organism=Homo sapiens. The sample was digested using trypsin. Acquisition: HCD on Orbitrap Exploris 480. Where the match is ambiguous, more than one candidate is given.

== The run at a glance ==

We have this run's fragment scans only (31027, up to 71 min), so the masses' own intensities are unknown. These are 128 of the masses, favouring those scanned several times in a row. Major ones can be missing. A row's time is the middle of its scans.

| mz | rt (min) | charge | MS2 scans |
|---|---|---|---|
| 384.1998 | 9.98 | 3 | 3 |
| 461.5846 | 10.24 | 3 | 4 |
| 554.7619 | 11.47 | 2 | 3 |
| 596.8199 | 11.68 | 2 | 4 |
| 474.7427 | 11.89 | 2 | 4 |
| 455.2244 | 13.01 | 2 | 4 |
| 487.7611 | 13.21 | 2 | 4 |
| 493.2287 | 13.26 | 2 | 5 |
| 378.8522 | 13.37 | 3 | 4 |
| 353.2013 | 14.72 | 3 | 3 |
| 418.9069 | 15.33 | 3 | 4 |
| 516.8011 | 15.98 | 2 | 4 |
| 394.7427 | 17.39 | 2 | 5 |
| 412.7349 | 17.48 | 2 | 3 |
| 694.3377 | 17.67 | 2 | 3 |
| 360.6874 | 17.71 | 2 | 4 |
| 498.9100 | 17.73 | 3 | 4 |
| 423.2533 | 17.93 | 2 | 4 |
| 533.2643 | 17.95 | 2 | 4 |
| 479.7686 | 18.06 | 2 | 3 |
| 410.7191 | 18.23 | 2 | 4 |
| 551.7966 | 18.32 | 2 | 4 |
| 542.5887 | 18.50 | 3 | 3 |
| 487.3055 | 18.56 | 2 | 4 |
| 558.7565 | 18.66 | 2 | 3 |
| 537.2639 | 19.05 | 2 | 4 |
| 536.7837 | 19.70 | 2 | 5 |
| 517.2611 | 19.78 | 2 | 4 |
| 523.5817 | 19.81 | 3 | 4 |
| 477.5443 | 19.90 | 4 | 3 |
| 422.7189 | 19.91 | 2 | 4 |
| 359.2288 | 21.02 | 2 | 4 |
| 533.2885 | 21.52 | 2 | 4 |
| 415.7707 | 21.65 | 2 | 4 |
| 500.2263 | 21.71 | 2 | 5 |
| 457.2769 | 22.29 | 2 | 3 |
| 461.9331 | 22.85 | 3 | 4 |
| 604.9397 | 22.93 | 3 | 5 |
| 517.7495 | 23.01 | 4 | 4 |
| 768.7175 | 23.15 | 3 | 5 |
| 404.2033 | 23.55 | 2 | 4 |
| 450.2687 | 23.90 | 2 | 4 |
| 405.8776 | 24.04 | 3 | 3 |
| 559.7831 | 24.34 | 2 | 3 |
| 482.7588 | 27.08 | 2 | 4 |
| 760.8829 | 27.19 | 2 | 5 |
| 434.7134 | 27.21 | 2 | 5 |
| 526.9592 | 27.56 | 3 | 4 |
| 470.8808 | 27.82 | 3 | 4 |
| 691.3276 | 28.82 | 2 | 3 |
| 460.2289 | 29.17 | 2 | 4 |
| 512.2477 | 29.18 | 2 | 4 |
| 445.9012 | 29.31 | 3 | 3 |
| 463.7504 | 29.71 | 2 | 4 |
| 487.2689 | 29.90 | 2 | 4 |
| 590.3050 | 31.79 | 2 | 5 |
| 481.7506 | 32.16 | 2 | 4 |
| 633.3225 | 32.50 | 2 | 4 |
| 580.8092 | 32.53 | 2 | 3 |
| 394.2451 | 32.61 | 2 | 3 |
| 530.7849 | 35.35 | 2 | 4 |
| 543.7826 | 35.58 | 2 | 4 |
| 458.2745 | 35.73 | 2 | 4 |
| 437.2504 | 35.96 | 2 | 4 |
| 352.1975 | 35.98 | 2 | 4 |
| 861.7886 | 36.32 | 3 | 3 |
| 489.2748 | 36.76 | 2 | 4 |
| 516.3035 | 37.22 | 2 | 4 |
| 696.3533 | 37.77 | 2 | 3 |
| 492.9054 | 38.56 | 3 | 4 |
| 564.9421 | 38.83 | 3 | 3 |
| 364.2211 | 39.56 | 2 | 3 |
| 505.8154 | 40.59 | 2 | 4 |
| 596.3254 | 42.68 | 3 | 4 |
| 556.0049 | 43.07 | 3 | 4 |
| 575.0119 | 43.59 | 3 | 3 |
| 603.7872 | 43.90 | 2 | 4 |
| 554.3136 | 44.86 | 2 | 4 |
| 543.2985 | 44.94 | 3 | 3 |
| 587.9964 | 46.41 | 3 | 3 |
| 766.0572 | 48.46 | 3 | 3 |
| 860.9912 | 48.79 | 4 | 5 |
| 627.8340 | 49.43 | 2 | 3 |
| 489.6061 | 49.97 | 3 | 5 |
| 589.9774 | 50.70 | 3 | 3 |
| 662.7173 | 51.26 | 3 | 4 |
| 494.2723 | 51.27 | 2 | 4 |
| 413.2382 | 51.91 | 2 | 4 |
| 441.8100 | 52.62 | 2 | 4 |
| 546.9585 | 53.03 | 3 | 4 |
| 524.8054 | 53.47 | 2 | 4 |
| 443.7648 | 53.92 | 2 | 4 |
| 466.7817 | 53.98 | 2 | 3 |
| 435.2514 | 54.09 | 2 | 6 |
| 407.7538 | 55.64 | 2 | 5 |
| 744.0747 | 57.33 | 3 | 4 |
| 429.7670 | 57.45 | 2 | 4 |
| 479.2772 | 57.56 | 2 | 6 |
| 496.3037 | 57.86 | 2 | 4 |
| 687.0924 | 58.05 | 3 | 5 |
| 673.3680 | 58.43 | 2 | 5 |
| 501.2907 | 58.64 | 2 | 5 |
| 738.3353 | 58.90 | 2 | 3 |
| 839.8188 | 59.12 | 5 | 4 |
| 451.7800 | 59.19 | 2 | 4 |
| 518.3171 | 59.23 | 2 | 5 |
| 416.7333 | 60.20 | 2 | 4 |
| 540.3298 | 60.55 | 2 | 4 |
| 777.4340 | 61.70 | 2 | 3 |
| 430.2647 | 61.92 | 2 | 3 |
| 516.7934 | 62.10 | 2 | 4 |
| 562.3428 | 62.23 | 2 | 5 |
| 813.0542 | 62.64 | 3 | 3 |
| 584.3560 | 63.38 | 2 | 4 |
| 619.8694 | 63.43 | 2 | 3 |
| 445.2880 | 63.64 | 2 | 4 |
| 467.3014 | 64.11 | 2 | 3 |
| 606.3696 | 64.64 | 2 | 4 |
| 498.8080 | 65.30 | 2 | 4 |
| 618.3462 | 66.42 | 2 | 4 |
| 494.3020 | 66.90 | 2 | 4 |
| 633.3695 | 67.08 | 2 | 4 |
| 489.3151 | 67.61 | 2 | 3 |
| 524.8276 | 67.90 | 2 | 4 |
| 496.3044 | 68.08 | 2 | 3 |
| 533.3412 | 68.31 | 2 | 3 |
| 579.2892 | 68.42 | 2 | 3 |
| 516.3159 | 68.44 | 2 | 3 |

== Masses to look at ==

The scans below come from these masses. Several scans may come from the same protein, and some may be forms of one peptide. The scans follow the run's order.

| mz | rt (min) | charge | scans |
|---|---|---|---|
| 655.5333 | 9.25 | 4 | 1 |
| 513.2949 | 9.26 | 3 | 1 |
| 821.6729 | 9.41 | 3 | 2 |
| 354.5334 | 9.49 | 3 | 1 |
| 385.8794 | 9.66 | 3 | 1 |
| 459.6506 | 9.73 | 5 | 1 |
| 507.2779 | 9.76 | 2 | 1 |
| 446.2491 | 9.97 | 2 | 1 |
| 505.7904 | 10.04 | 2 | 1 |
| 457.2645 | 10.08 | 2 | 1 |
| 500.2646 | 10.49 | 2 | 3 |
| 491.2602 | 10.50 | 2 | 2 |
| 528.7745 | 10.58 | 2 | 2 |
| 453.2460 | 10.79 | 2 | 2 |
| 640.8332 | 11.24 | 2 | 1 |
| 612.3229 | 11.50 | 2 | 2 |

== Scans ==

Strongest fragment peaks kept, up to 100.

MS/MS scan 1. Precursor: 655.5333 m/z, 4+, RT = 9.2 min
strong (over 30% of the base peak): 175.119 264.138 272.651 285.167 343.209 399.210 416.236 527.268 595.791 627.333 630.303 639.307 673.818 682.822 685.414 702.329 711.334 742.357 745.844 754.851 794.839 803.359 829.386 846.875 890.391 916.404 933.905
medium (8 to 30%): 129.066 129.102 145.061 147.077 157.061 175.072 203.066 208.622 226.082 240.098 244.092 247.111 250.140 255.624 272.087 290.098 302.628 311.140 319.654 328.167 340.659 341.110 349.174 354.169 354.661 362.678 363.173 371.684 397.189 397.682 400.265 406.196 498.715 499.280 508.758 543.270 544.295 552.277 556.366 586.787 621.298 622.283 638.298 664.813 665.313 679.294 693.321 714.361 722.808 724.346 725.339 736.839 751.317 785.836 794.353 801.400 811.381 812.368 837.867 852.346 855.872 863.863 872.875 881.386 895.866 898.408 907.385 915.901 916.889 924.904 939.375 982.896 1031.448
Peaks accounted for: 175.119 is y1, 400.265 is y3, 556.366 is y4, 685.414 is y5, 343.209 is y5 2+, 508.758 is y8 2+, 679.294 is y11 2+, 722.808 is y12 2+, 751.317 is y13 2+, 794.839 is y14 2+, 852.346 is y15 2+, 895.866 is y16 2+, 939.375 is y17 2+, 982.896 is y18 2+, 285.167 is b2, 399.210 is b3, 527.268 is b4, 264.138 is b4 2+, 328.167 is b5 2+, 742.357 is b6, 371.684 is b6 2+, 829.386 is b7, 1031.448 is b9, 543.270 is y9-H3PO4 2+, 586.787 is y10-H3PO4 2+, 630.303 is y11-H3PO4 2+, 673.818 is y12-H3PO4 2+, 702.329 is y13-H3PO4 2+, 745.844 is y14-H3PO4 2+, 785.836 is y14-H2O 2+, 803.359 is y15-H3PO4 2+, 846.875 is y16-H3PO4 2+, 890.391 is y17-H3PO4 2+, 933.905 is y18-H3PO4 2+, 255.624 is b4-NH3 2+, 638.298 is b5-NH3, 319.654 is b5-NH3 2+, 724.346 is b6-H2O, 725.339 is b6-NH3, 362.678 is b6-H2O 2+, 363.173 is b6-NH3 2+, 811.381 is b7-H2O, 812.368 is b7-NH3, 406.196 is b7-H2O 2+, 898.408 is b8-H2O, 714.361 is a6, 801.400 is a7, 145.061 is internal SG, 147.077 is internal SS-CO, 157.061 is internal SS-H2O, 175.072 is internal SS, 203.066 is internal SD, 272.087 is internal SSD-H2O, 290.098 is internal SSD
Best match: RQNQQSSSDSGSSSS[Phospho]SEDERPKR (confidence 0.30); else RQNQQSSSDSGSS[Phospho]SSSEDERPKR (confidence 0.25); else RQNQQSSSDSGSSS[Phospho]SSEDERPKR (confidence 0.25); else RQNQQSSSDSGS[Phospho]SSSSEDERPKR (confidence 0.10)
These differ only in where the modification sits.

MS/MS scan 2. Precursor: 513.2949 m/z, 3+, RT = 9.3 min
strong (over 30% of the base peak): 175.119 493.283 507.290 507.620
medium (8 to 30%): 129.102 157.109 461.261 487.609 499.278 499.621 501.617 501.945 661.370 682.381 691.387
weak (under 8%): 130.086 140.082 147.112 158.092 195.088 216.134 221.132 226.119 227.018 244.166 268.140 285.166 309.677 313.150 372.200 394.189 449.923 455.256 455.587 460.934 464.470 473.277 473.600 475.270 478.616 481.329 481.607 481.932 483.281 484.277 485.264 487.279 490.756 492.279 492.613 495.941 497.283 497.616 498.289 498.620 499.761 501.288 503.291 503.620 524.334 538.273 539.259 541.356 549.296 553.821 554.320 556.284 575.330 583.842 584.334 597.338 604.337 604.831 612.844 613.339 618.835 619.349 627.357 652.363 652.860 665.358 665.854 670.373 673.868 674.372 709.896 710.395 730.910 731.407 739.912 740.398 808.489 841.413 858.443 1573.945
Peaks accounted for: 175.119 is y1, 541.356 is y4, 583.842 is y10 2+, 627.357 is y11 2+, 691.387 is y12 2+, 461.261 is y12 3+, 285.166 is b2, 372.200 is b3, 556.284 is b5, 841.413 is b8, 604.337 is b11 2+, 682.381 is b12 2+, 157.109 is y1-H2O, 158.092 is y1-NH3, 524.334 is y4-NH3, 483.281 is y8-NH3 2+, 575.330 is y10-NH3 2+, 268.140 is b2-NH3, 538.273 is b5-H2O, 539.259 is b5-NH3, 673.868 is b12-NH3 2+, 507.290 is p-H2O 3+, 507.620 is p-NH3 3+, 313.150 is internal QSP, 674.372 is b12-NH3 2+ isotope
Best match: RQSPSPSTRPIRR (confidence 0.99)

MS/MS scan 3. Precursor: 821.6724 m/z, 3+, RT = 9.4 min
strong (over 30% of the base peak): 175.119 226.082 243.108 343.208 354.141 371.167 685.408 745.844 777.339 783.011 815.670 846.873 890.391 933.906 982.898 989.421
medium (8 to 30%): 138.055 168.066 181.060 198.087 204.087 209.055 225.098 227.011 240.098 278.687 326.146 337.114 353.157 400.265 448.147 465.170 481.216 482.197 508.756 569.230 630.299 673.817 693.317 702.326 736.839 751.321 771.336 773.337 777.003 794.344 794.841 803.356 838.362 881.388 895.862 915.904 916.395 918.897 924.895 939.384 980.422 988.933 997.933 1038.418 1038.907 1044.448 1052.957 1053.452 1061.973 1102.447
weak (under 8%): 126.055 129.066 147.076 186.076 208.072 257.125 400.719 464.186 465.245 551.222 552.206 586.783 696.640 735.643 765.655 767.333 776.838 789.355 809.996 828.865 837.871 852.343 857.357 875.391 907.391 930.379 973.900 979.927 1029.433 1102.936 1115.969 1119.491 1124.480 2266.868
Peaks accounted for: 175.119 is y1, 400.265 is y3, 278.687 is y4 2+, 685.408 is y5, 343.208 is y5 2+, 400.719 is y6 2+, 465.245 is y7 2+, 508.756 is y8 2+, 751.321 is y13 2+, 794.841 is y14 2+, 852.343 is y15 2+, 895.862 is y16 2+, 939.384 is y17 2+, 982.898 is y18 2+, 243.108 is b2, 371.167 is b3, 586.783 is y10-H3PO4 2+, 630.299 is y11-H3PO4 2+, 673.817 is y12-H3PO4 2+, 702.326 is y13-H3PO4 2+, 745.844 is y14-H3PO4 2+, 803.356 is y15-H3PO4 2+, 846.873 is y16-H3PO4 2+, 890.391 is y17-H3PO4 2+, 930.379 is y17-H2O 2+, 933.906 is y18-H3PO4 2+, 973.900 is y18-H2O 2+, 997.933 is y19-H3PO4 2+, 1038.418 is y19-NH3 2+, 1061.973 is y20-H3PO4 2+, 1102.447 is y20-NH3 2+, 225.098 is b2-H2O, 226.082 is b2-NH3, 353.157 is b3-H2O, 354.141 is b3-NH3, 481.216 is b4-H2O, 482.197 is b4-NH3, 569.230 is b5-NH3, 815.670 is p-H2O 3+, 257.125 is internal QQ
Best match: QNQQSSSDSGSSS[Phospho]SSEDERPKR (confidence 0.45); else QNQQSSSDSGSSSS[Phospho]SEDERPKR (confidence 0.35); else QNQQSSSDSGSS[Phospho]SSSEDERPKR (confidence 0.10); else QNQQSSSDSGSSSSS[Phospho]EDERPKR (confidence 0.05)
These differ only in where the modification sits.

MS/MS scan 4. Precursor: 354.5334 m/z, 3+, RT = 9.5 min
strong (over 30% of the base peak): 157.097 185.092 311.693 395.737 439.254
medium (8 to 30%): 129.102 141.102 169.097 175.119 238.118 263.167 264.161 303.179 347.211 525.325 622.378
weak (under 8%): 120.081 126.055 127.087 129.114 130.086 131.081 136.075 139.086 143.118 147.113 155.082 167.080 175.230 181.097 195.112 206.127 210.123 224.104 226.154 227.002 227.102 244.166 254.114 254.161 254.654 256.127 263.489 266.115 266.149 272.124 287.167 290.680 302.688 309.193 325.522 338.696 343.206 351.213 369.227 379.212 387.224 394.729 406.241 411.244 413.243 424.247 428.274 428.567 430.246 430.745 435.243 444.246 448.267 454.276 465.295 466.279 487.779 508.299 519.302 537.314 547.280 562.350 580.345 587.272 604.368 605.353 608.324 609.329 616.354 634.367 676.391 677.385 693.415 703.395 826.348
Peaks accounted for: 175.119 is y1, 428.274 is y3, 525.325 is y4, 263.167 is y4 2+, 622.378 is y5, 311.693 is y5 2+, 693.415 is y6, 347.211 is y6 2+, 395.737 is y7 2+, 264.161 is y7 3+, 439.254 is y8 2+, 487.779 is y9 2+, 325.522 is y9 3+, 185.092 is b2, 272.124 is b3, 411.244 is y3-NH3, 206.127 is y3-NH3 2+, 508.299 is y4-NH3, 254.654 is y4-NH3 2+, 605.353 is y5-NH3, 303.179 is y5-NH3 2+, 676.391 is y6-NH3, 338.696 is y6-NH3 2+, 387.224 is y7-NH3 2+, 430.246 is y8-H2O 2+, 430.745 is y8-NH3 2+, 167.080 is b2-H2O, 254.114 is b3-H2O, 157.097 is a2, 141.102 is internal PA-CO, 169.097 is internal PA, 195.112 is internal PP, 238.118 is internal SPA-H2O, 254.161 is internal PR, 256.127 is internal SPA, 266.149 is internal PAP, 351.213 is internal PPR, 448.267 is internal PPPR, 616.354 is internal PAPPPR, 129.114 is imm R
Best match: SPSPAPPPRR (confidence 0.99)

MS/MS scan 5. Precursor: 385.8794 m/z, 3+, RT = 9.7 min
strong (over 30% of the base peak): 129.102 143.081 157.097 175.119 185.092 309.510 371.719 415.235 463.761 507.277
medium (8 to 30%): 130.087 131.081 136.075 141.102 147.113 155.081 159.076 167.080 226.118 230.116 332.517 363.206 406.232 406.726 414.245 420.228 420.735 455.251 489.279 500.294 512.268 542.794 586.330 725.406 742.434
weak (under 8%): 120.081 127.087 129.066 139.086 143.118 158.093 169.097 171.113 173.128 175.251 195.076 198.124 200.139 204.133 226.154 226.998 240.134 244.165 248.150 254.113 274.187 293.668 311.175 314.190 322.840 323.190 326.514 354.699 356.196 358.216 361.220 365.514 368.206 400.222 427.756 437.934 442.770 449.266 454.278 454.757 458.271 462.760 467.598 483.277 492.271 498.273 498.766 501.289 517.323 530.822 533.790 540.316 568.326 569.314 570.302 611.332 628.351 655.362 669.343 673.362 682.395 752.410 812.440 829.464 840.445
Peaks accounted for: 175.119 is y1, 517.323 is y4, 323.190 is y5 2+, 742.434 is y6, 371.719 is y6 2+, 829.464 is y7, 415.235 is y7 2+, 463.761 is y8 2+, 309.510 is y8 3+, 507.277 is y9 2+, 542.794 is y10 2+, 143.081 is b2, 230.116 is b3, 158.093 is y1-NH3, 314.190 is y2-NH3, 500.294 is y4-NH3, 628.351 is y5-NH3, 725.406 is y6-NH3, 363.206 is y6-NH3 2+, 812.440 is y7-NH3, 406.232 is y7-H2O 2+, 406.726 is y7-NH3 2+, 454.757 is y8-H2O 2+, 455.251 is y8-NH3 2+, 498.273 is y9-H2O 2+, 498.766 is y9-NH3 2+, 533.790 is y10-H2O 2+, 131.081 is internal AS-CO, 157.097 is internal SP-CO, 159.076 is internal AS, 167.080 is internal SP-H2O, 185.092 is internal SP, 198.124 is internal PQ-CO, 226.118 is internal PQ
Best match: AASPSPQSVRR (confidence 0.99)

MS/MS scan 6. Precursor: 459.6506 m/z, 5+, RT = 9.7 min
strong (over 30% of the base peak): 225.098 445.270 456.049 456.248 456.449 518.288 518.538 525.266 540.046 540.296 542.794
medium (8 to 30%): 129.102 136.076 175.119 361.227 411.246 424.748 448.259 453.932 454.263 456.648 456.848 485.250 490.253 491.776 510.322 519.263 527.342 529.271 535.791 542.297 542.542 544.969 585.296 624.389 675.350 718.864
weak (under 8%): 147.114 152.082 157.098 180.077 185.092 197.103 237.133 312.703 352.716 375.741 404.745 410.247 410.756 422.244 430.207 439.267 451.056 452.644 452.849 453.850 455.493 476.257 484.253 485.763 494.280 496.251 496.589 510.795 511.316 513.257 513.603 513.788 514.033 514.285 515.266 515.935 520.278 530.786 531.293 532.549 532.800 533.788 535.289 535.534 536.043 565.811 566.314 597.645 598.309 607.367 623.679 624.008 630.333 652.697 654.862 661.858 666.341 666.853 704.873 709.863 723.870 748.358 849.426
Peaks accounted for: 175.119 is y1, 527.342 is y4, 624.389 is y5, 312.703 is y5 2+, 361.227 is y6 2+, 404.745 is y7 2+, 448.259 is y8 2+, 491.776 is y9 2+, 654.862 is y12 2+, 544.969 is y15 3+, 225.098 is b2, 542.297 is b10 2+, 496.251 is b14 3+, 525.266 is b15 3+, 510.322 is y4-NH3, 607.367 is y5-NH3, 352.716 is y6-NH3 2+, 485.250 is b9-NH3 2+, 533.788 is b10-NH3 2+, 197.103 is a2, 456.049 is p-H2O 5+, 456.248 is p-NH3 5+, 456.449 is p-NH3 5+ isotope, 456.648 is p-NH3 5+ 2nd isotope, 456.848 is p-NH3 5+ 3rd isotope, 496.589 is b14 3+ isotope
Best match: HSPSPRPRAPQTSSSPPPVRR (confidence 0.99)

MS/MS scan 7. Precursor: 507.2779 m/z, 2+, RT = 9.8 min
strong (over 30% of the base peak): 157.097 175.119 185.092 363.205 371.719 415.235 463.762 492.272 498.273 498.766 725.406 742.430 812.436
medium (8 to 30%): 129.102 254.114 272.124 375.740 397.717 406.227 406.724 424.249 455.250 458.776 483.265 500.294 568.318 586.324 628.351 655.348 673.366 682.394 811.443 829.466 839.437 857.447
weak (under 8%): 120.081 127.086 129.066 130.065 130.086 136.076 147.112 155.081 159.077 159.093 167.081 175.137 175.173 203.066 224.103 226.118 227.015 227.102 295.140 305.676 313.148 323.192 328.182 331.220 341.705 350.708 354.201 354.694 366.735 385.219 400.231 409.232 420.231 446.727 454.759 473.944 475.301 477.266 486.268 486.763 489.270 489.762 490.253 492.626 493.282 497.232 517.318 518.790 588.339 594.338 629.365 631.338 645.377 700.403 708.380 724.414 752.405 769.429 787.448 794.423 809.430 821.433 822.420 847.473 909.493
Against scan 5, the neutral mass is about 142.08 Da lighter. Shared peaks include that scan's y1, y4, y5 2+, y6, y6 2+, y7, y7 2+ and y8 2+.
Peaks accounted for: 175.119 is y1, 331.220 is y2, 517.318 is y4, 645.377 is y5, 323.192 is y5 2+, 742.430 is y6, 371.719 is y6 2+, 829.466 is y7, 415.235 is y7 2+, 463.762 is y8 2+, 185.092 is b2, 272.124 is b3, 497.232 is b5, 839.437 is b8, 500.294 is y4-NH3, 628.351 is y5-NH3, 724.414 is y6-H2O, 725.406 is y6-NH3, 363.205 is y6-NH3 2+, 812.436 is y7-NH3, 406.227 is y7-H2O 2+, 406.724 is y7-NH3 2+, 909.493 is y8-NH3, 454.759 is y8-H2O 2+, 455.250 is y8-NH3 2+, 167.081 is b2-H2O, 254.114 is b3-H2O, 821.433 is b8-H2O, 157.097 is a2, 811.443 is a8, 498.273 is p-H2O 2+, 498.766 is p-NH3 2+, 226.118 is internal PQ, 295.140 is internal SPQ-H2O, 313.148 is internal SPQ, 568.318 is internal PQSVR
Best match: SPSPQSVRR (confidence 0.99)

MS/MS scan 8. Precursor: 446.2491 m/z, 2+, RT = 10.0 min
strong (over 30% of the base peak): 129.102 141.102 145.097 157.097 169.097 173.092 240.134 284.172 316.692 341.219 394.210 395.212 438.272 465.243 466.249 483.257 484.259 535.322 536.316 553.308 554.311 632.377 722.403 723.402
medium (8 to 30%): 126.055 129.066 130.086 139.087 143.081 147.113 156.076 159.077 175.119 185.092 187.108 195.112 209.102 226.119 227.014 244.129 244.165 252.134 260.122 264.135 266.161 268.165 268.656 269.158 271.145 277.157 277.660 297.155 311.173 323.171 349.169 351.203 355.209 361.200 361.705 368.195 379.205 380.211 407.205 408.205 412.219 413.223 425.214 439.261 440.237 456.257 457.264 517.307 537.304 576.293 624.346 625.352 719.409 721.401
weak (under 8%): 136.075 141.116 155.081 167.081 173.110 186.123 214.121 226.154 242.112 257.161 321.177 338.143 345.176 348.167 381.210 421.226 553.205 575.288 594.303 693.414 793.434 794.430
Peaks accounted for: 147.113 is y1, 244.165 is y2, 341.219 is y3, 438.272 is y4, 535.322 is y5, 268.165 is y5 2+, 632.377 is y6, 316.692 is y6 2+, 719.409 is y7, 173.092 is b2, 260.122 is b3, 129.102 is y1-H2O, 130.086 is y1-NH3, 226.154 is y2-H2O, 351.203 is y7-H2O 2+, 155.081 is b2-H2O, 242.112 is b3-H2O, 145.097 is a2
Best match: TASPPPPPK (confidence 0.99)

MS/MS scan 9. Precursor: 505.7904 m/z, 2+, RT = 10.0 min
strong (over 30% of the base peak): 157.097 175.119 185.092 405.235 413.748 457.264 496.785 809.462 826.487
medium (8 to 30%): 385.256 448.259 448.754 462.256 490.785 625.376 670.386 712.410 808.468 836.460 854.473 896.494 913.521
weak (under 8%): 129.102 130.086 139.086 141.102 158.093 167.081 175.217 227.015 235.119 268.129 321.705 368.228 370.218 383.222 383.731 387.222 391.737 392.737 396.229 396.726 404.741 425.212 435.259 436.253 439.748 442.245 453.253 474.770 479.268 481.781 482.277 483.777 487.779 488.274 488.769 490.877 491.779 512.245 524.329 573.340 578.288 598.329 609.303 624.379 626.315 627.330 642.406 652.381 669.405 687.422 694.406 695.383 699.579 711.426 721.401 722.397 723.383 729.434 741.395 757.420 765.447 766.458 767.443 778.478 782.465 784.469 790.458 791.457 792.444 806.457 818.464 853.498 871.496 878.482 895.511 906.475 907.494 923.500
Peaks accounted for: 175.119 is y1, 385.256 is y3, 642.406 is y5, 321.705 is y5 2+, 729.434 is y6, 826.487 is y7, 413.748 is y7 2+, 913.521 is y8, 457.264 is y8 2+, 185.092 is b2, 723.383 is b7, 836.460 is b8, 158.093 is y1-NH3, 368.228 is y3-NH3, 524.329 is y4-NH3, 625.376 is y5-NH3, 711.426 is y6-H2O, 712.410 is y6-NH3, 809.462 is y7-NH3, 404.741 is y7-H2O 2+, 405.235 is y7-NH3 2+, 895.511 is y8-H2O, 896.494 is y8-NH3, 448.259 is y8-H2O 2+, 448.754 is y8-NH3 2+, 167.081 is b2-H2O, 609.303 is b6-NH3, 157.097 is a2, 695.383 is a7, 808.468 is a8, 496.785 is p-H2O 2+, 652.381 is internal PSTRPI
Best match: PSPSTRPIR (confidence 0.99)

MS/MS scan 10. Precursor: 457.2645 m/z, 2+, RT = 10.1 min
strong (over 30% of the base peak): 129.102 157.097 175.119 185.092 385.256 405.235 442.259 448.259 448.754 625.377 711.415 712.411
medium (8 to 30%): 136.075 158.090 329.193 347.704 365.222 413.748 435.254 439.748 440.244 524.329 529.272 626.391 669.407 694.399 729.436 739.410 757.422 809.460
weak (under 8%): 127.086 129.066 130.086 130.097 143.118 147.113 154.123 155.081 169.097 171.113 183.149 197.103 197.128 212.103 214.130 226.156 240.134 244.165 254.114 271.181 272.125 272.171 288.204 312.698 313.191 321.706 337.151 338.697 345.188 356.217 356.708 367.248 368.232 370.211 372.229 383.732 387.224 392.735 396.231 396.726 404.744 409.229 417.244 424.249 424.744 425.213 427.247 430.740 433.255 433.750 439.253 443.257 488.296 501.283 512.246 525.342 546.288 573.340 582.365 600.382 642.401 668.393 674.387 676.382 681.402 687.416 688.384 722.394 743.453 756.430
Relative to scan 9, this peptide measures about 97.05 Da lighter. Shared peaks include scan 9's y1, y3, y5, y5 2+, y6 and y7 2+. Shifted by that mass: scan 9's b8 to 739.410 (b7 here).
Peaks accounted for: 175.119 is y1, 288.204 is y2, 385.256 is y3, 271.181 is y4 2+, 642.401 is y5, 321.706 is y5 2+, 729.436 is y6, 365.222 is y6 2+, 413.748 is y7 2+, 185.092 is b2, 272.125 is b3, 529.272 is b5, 739.410 is b7, 370.211 is b7 2+, 158.090 is y1-NH3, 367.248 is y3-H2O, 368.232 is y3-NH3, 524.329 is y4-NH3, 625.377 is y5-NH3, 312.698 is y5-H2O 2+, 313.191 is y5-NH3 2+, 712.411 is y6-NH3, 356.217 is y6-H2O 2+, 356.708 is y6-NH3 2+, 809.460 is y7-NH3, 404.744 is y7-H2O 2+, 405.235 is y7-NH3 2+, 254.114 is b3-H2O, 512.246 is b5-NH3, 157.097 is a2, 711.415 is a7, 448.259 is p-H2O 2+, 448.754 is p-NH3 2+, 345.188 is internal STR
Best match: SPSTRPIR (confidence 0.99)

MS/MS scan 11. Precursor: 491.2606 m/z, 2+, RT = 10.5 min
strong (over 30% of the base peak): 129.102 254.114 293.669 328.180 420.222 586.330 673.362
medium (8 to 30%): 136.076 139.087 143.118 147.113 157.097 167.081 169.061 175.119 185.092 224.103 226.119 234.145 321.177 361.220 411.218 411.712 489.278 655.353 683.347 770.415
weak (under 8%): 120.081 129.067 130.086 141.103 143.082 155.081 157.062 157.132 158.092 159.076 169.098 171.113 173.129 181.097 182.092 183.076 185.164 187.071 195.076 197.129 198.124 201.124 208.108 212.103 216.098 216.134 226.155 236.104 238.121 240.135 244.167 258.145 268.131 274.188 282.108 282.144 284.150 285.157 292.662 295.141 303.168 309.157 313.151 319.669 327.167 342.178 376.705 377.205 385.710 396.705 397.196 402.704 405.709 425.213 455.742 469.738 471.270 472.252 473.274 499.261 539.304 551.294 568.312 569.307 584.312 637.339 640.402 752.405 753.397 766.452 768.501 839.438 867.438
Compared with scan 5, the neutral mass is about 174.11 Da lighter. Shared peaks include that scan's b2 and y1. Shifted by that mass, divided by the ion's charge: scan 5's y9 2+ to 420.222 (y8 2+ here), y10 2+ to 455.742 (y9 2+ here).
Peaks accounted for: 175.119 is y1, 274.188 is y2, 361.220 is y3, 489.278 is y4, 586.330 is y5, 293.669 is y5 2+, 673.362 is y6, 770.415 is y7, 385.710 is y7 2+, 839.438 is y8, 420.222 is y8 2+, 455.742 is y9 2+, 143.082 is b2, 212.103 is b3, 309.157 is b4, 158.092 is y1-NH3, 471.270 is y4-H2O, 472.252 is y4-NH3, 569.307 is y5-NH3, 285.157 is y5-NH3 2+, 655.353 is y6-H2O, 328.180 is y6-H2O 2+, 752.405 is y7-H2O, 376.705 is y7-H2O 2+, 411.218 is y8-H2O 2+, 411.712 is y8-NH3 2+, 139.087 is internal S[Dehydrated]P-CO, 157.097 is internal PS-CO, 167.081 is internal S[Dehydrated]P, 185.092 is internal PS, 198.124 is internal PQ-CO, 216.098 is internal QS, 226.119 is internal PQ, 236.104 is internal S[Dehydrated]PS-H2O, 238.121 is internal AS[Dehydrated]P, 254.114 is internal S[Dehydrated]PS, 282.144 is internal PSP, 295.141 is internal SPQ-H2O, 313.151 is internal SPQ
Best match: AAS[Dehydrated]PSPQSVR (confidence 0.80); else AASPS[Dehydrated]PQSVR (confidence 0.05)
These differ only in where the modification sits.

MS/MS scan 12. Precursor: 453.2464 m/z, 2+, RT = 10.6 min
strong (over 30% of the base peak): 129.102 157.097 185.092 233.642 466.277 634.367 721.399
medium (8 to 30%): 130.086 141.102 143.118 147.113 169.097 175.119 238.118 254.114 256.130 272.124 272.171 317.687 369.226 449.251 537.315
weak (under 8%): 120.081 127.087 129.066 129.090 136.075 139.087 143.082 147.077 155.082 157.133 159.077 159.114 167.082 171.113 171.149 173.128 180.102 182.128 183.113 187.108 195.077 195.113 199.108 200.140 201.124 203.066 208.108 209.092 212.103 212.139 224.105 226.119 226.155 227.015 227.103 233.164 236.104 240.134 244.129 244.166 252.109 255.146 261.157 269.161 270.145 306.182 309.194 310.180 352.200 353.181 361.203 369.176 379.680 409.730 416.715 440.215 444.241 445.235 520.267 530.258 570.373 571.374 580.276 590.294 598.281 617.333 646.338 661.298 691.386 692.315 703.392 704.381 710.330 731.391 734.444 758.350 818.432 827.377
Relative to scan 4, the neutral mass is about 156.10 Da lighter. Shared peaks include that scan's b2, b3 and y1. Shifted by that mass, divided by the ion's charge: that scan's y3 to 272.171 (y2 here), y4 to 369.226 (y3 here), y5 to 466.277 (y4 here), y5 2+ to 233.642 (y4 2+ here), y6 to 537.315 (y5 here).
Peaks accounted for: 175.119 is y1, 272.171 is y2, 369.226 is y3, 466.277 is y4, 233.642 is y4 2+, 537.315 is y5, 269.161 is y5 2+, 634.367 is y6, 317.687 is y6 2+, 721.399 is y7, 361.203 is y7 2+, 409.730 is y8 2+, 185.092 is b2, 272.124 is b3, 369.176 is b4, 440.215 is b5, 255.146 is y2-NH3, 352.200 is y3-NH3, 449.251 is y4-NH3, 703.392 is y7-H2O, 167.082 is b2-H2O, 254.114 is b3-H2O, 157.097 is a2, 244.129 is a3, 444.241 is p-H2O 2+, 141.102 is internal PA-CO, 169.097 is internal PA, 195.113 is internal PP, 238.118 is internal SPA-H2O, 256.130 is internal SPA, 353.181 is internal PSPA
Best match: SPSPAPPPR (confidence 0.99)

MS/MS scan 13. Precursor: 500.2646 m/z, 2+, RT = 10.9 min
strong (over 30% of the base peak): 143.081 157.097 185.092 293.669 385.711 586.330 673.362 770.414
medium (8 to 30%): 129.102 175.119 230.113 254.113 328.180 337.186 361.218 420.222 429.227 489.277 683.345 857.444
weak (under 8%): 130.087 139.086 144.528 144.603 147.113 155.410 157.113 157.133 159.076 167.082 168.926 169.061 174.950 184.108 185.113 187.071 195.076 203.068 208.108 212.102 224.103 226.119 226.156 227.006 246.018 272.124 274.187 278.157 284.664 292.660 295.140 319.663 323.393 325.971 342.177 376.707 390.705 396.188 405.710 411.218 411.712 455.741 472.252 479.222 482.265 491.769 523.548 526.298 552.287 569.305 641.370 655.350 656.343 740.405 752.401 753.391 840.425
Relative to scan 5, this peptide measures about 156.10 Da lighter. Shared peaks include that scan's b2, b3 and y1. Moved by the same mass, divided by the ion's charge: scan 5's y4 to 361.218 (y3 here), y6 to 586.330 (y5 here), y6 2+ to 293.669 (y5 2+ here), y7 to 673.362 (y6 here), y7 2+ to 337.186 (y6 2+ here).
Peaks accounted for: 175.119 is y1, 274.187 is y2, 361.218 is y3, 489.277 is y4, 586.330 is y5, 293.669 is y5 2+, 673.362 is y6, 337.186 is y6 2+, 770.414 is y7, 385.711 is y7 2+, 857.444 is y8, 429.227 is y8 2+, 143.081 is b2, 230.113 is b3, 472.252 is y4-NH3, 569.305 is y5-NH3, 284.664 is y5-H2O 2+, 655.350 is y6-H2O, 328.180 is y6-H2O 2+, 752.401 is y7-H2O, 753.391 is y7-NH3, 376.707 is y7-H2O 2+, 840.425 is y8-NH3, 420.222 is y8-H2O 2+, 455.741 is y9-H2O 2+, 212.102 is b3-H2O, 396.188 is b5-H2O, 157.097 is internal SP-CO, 159.076 is internal AS, 167.082 is internal SP-H2O, 185.092 is internal SP, 226.119 is internal PQ, 254.113 is internal SPS-H2O, 272.124 is internal SPS
Best match: AASPSPQSVR (confidence 0.99)

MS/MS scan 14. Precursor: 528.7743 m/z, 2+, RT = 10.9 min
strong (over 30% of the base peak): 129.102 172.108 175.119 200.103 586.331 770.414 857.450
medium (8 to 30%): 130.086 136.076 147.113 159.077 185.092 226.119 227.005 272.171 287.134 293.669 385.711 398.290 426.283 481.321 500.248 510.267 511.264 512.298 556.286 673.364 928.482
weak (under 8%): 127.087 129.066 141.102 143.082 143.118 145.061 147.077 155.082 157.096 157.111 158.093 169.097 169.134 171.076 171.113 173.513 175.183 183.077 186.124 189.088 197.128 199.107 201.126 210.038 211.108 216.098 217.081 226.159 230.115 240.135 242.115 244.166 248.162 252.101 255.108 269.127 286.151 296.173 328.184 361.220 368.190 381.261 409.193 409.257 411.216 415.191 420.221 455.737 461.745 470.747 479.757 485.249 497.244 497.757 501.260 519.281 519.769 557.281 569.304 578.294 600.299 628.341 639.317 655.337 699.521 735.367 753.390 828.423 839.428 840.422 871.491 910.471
Relative to scan 13, this peptide measures about 57.02 Da heavier. The peaks in common include that scan's y1, y3, y5, y5 2+, y6, y7, y7 2+ and y8. Moved by the same mass: scan 13's b2 to 200.103, b3 to 287.134.
Peaks accounted for: 175.119 is y1, 361.220 is y3, 586.331 is y5, 293.669 is y5 2+, 673.364 is y6, 770.414 is y7, 385.711 is y7 2+, 857.450 is y8, 928.482 is y9, 129.066 is b1, 200.103 is b2, 287.134 is b3, 158.093 is y1-NH3, 569.304 is y5-NH3, 328.184 is y6-H2O 2+, 753.390 is y7-NH3, 839.428 is y8-H2O, 840.422 is y8-NH3, 420.221 is y8-H2O 2+, 910.471 is y9-H2O, 455.737 is y9-H2O 2+, 269.127 is b3-H2O, 172.108 is a2, 519.769 is p-H2O 2+, 157.096 is internal SP-CO, 159.077 is internal AS, 185.092 is internal SP, 216.098 is internal QS, 226.119 is internal PQ
Best match: [Carbamidomethyl]-AASPSPQSVR (confidence 0.80)

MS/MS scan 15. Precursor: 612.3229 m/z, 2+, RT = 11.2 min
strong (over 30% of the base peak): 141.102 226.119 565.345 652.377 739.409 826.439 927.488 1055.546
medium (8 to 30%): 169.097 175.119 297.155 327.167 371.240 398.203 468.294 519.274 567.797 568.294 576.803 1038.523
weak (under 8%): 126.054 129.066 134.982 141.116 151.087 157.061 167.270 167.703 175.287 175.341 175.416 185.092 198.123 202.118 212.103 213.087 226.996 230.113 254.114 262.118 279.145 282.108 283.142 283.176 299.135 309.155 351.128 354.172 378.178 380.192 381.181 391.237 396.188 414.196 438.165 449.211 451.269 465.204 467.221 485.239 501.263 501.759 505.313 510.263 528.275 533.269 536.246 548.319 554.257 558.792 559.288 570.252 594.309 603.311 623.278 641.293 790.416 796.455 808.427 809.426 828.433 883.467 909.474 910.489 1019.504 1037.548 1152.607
Peaks accounted for: 175.119 is y1, 371.240 is y3, 468.294 is y4, 565.345 is y5, 652.377 is y6, 739.409 is y7, 826.439 is y8, 927.488 is y9, 1055.546 is y10, 528.275 is y10 2+, 1152.607 is y11, 576.803 is y11 2+, 169.097 is b2, 297.155 is b3, 398.203 is b4, 485.239 is b5, 451.269 is y4-NH3, 548.319 is y5-NH3, 808.427 is y8-H2O, 909.474 is y9-H2O, 1038.523 is y10-NH3, 519.274 is y10-H2O 2+, 567.797 is y11-H2O 2+, 568.294 is y11-NH3 2+, 151.087 is b2-H2O, 279.145 is b3-H2O, 380.192 is b4-H2O, 381.181 is b4-NH3, 467.221 is b5-H2O, 554.257 is b6-H2O, 641.293 is b7-H2O, 141.102 is a2, 603.311 is p-H2O 2+, 185.092 is internal SP, 198.123 is internal PQ-CO, 202.118 is internal QT-CO, 212.103 is internal QT-H2O, 226.119 is internal PQ, 230.113 is internal QT, 309.155 is internal PQT-H2O, 327.167 is internal PQT, 414.196 is internal PQTS
Best match: APQTSSSPPPVR (confidence 0.99)

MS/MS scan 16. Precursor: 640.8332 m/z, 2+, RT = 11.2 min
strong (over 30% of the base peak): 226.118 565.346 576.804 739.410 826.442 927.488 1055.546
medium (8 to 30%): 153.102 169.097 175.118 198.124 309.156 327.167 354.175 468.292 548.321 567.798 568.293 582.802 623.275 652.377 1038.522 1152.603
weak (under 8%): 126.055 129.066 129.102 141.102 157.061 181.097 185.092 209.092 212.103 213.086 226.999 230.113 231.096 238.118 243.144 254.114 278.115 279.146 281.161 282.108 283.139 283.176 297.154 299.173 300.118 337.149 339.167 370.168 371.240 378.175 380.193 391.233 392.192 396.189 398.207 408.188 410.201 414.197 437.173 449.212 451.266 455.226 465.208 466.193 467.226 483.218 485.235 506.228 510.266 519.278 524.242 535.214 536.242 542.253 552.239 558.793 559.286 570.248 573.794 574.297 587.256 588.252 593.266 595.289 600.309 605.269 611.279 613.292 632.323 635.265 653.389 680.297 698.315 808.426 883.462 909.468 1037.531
Against scan 15, the neutral mass is about 57.02 Da heavier. The peaks in common include that scan's y5, y6, y7, y8, y9, y10, y11 and y11 2+. Shifted by that mass: scan 15's b2 to 226.118, b3 to 354.175, b4 to 455.226, b5 to 542.253.
Peaks accounted for: 175.118 is y1, 371.240 is y3, 468.292 is y4, 565.346 is y5, 652.377 is y6, 739.410 is y7, 826.442 is y8, 927.488 is y9, 1055.546 is y10, 1152.603 is y11, 576.804 is y11 2+, 129.066 is b1, 226.118 is b2, 354.175 is b3, 455.226 is b4, 542.253 is b5, 451.266 is y4-NH3, 548.321 is y5-NH3, 808.426 is y8-H2O, 1037.531 is y10-H2O, 1038.522 is y10-NH3, 567.798 is y11-H2O 2+, 568.293 is y11-NH3 2+, 337.149 is b3-NH3, 524.242 is b5-H2O, 611.279 is b6-H2O, 698.315 is b7-H2O, 198.124 is a2, 632.323 is p-NH3 2+, 185.092 is internal SP, 212.103 is internal QT-H2O, 230.113 is internal QT, 309.156 is internal PQT-H2O, 327.167 is internal PQT, 391.233 is internal PPPV, 414.197 is internal PQTS
Best match: [Carbamidomethyl]-APQTSSSPPPVR (confidence 0.75)

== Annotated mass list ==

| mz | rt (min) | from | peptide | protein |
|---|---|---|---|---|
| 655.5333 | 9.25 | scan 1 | RQNQQSSSDSGSSSS[Phospho]SEDERPKR (site uncertain) | SRRM1 |
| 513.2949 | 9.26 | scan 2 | RQSPSPSTRPIRR | SRRM1 |
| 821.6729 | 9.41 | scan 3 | QNQQSSSDSGSSS[Phospho]SSEDERPKR (site uncertain) | SRRM1 |
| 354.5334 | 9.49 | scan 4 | SPSPAPPPRR | SRRM1 |
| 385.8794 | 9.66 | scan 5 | AASPSPQSVRR | SRRM1 |
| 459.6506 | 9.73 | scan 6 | HSPSPRPRAPQTSSSPPPVRR | SRRM1 |
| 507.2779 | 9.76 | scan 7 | SPSPQSVRR | SRRM1 |
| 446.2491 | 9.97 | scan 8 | TASPPPPPK | SRRM1 |
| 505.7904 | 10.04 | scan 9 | PSPSTRPIR | SRRM1 |
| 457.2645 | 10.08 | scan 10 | SPSTRPIR | SRRM1 |
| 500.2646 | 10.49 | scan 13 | AASPSPQSVR | SRRM1 |
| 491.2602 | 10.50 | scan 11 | AAS[Dehydrated]PSPQSVR (site uncertain) | SRRM1 |
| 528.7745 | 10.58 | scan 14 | [Carbamidomethyl]-AASPSPQSVR (uncertain) | SRRM1, if the peptide is right |
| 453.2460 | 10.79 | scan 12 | SPSPAPPPR | SRRM1 |
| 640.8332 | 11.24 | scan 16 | [Carbamidomethyl]-APQTSSSPPPVR (uncertain) | SRRM1, if the peptide is right |
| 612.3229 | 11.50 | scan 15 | APQTSSSPPPVR | SRRM1 |

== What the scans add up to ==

- Scans 1, 2, 3, 4, 5, 6, 7, 8, 9, 10, 11, 12, 13 and 15: 13 peptides of Serine/arginine repetitive matrix protein 1 (SRRM1, Q8IYB3). These scans cover residues 487-509, 560-569, 614-622, 682-702, 711-723 and 736-746 of its 904 residues. Scans 14 and 16 may belong here too.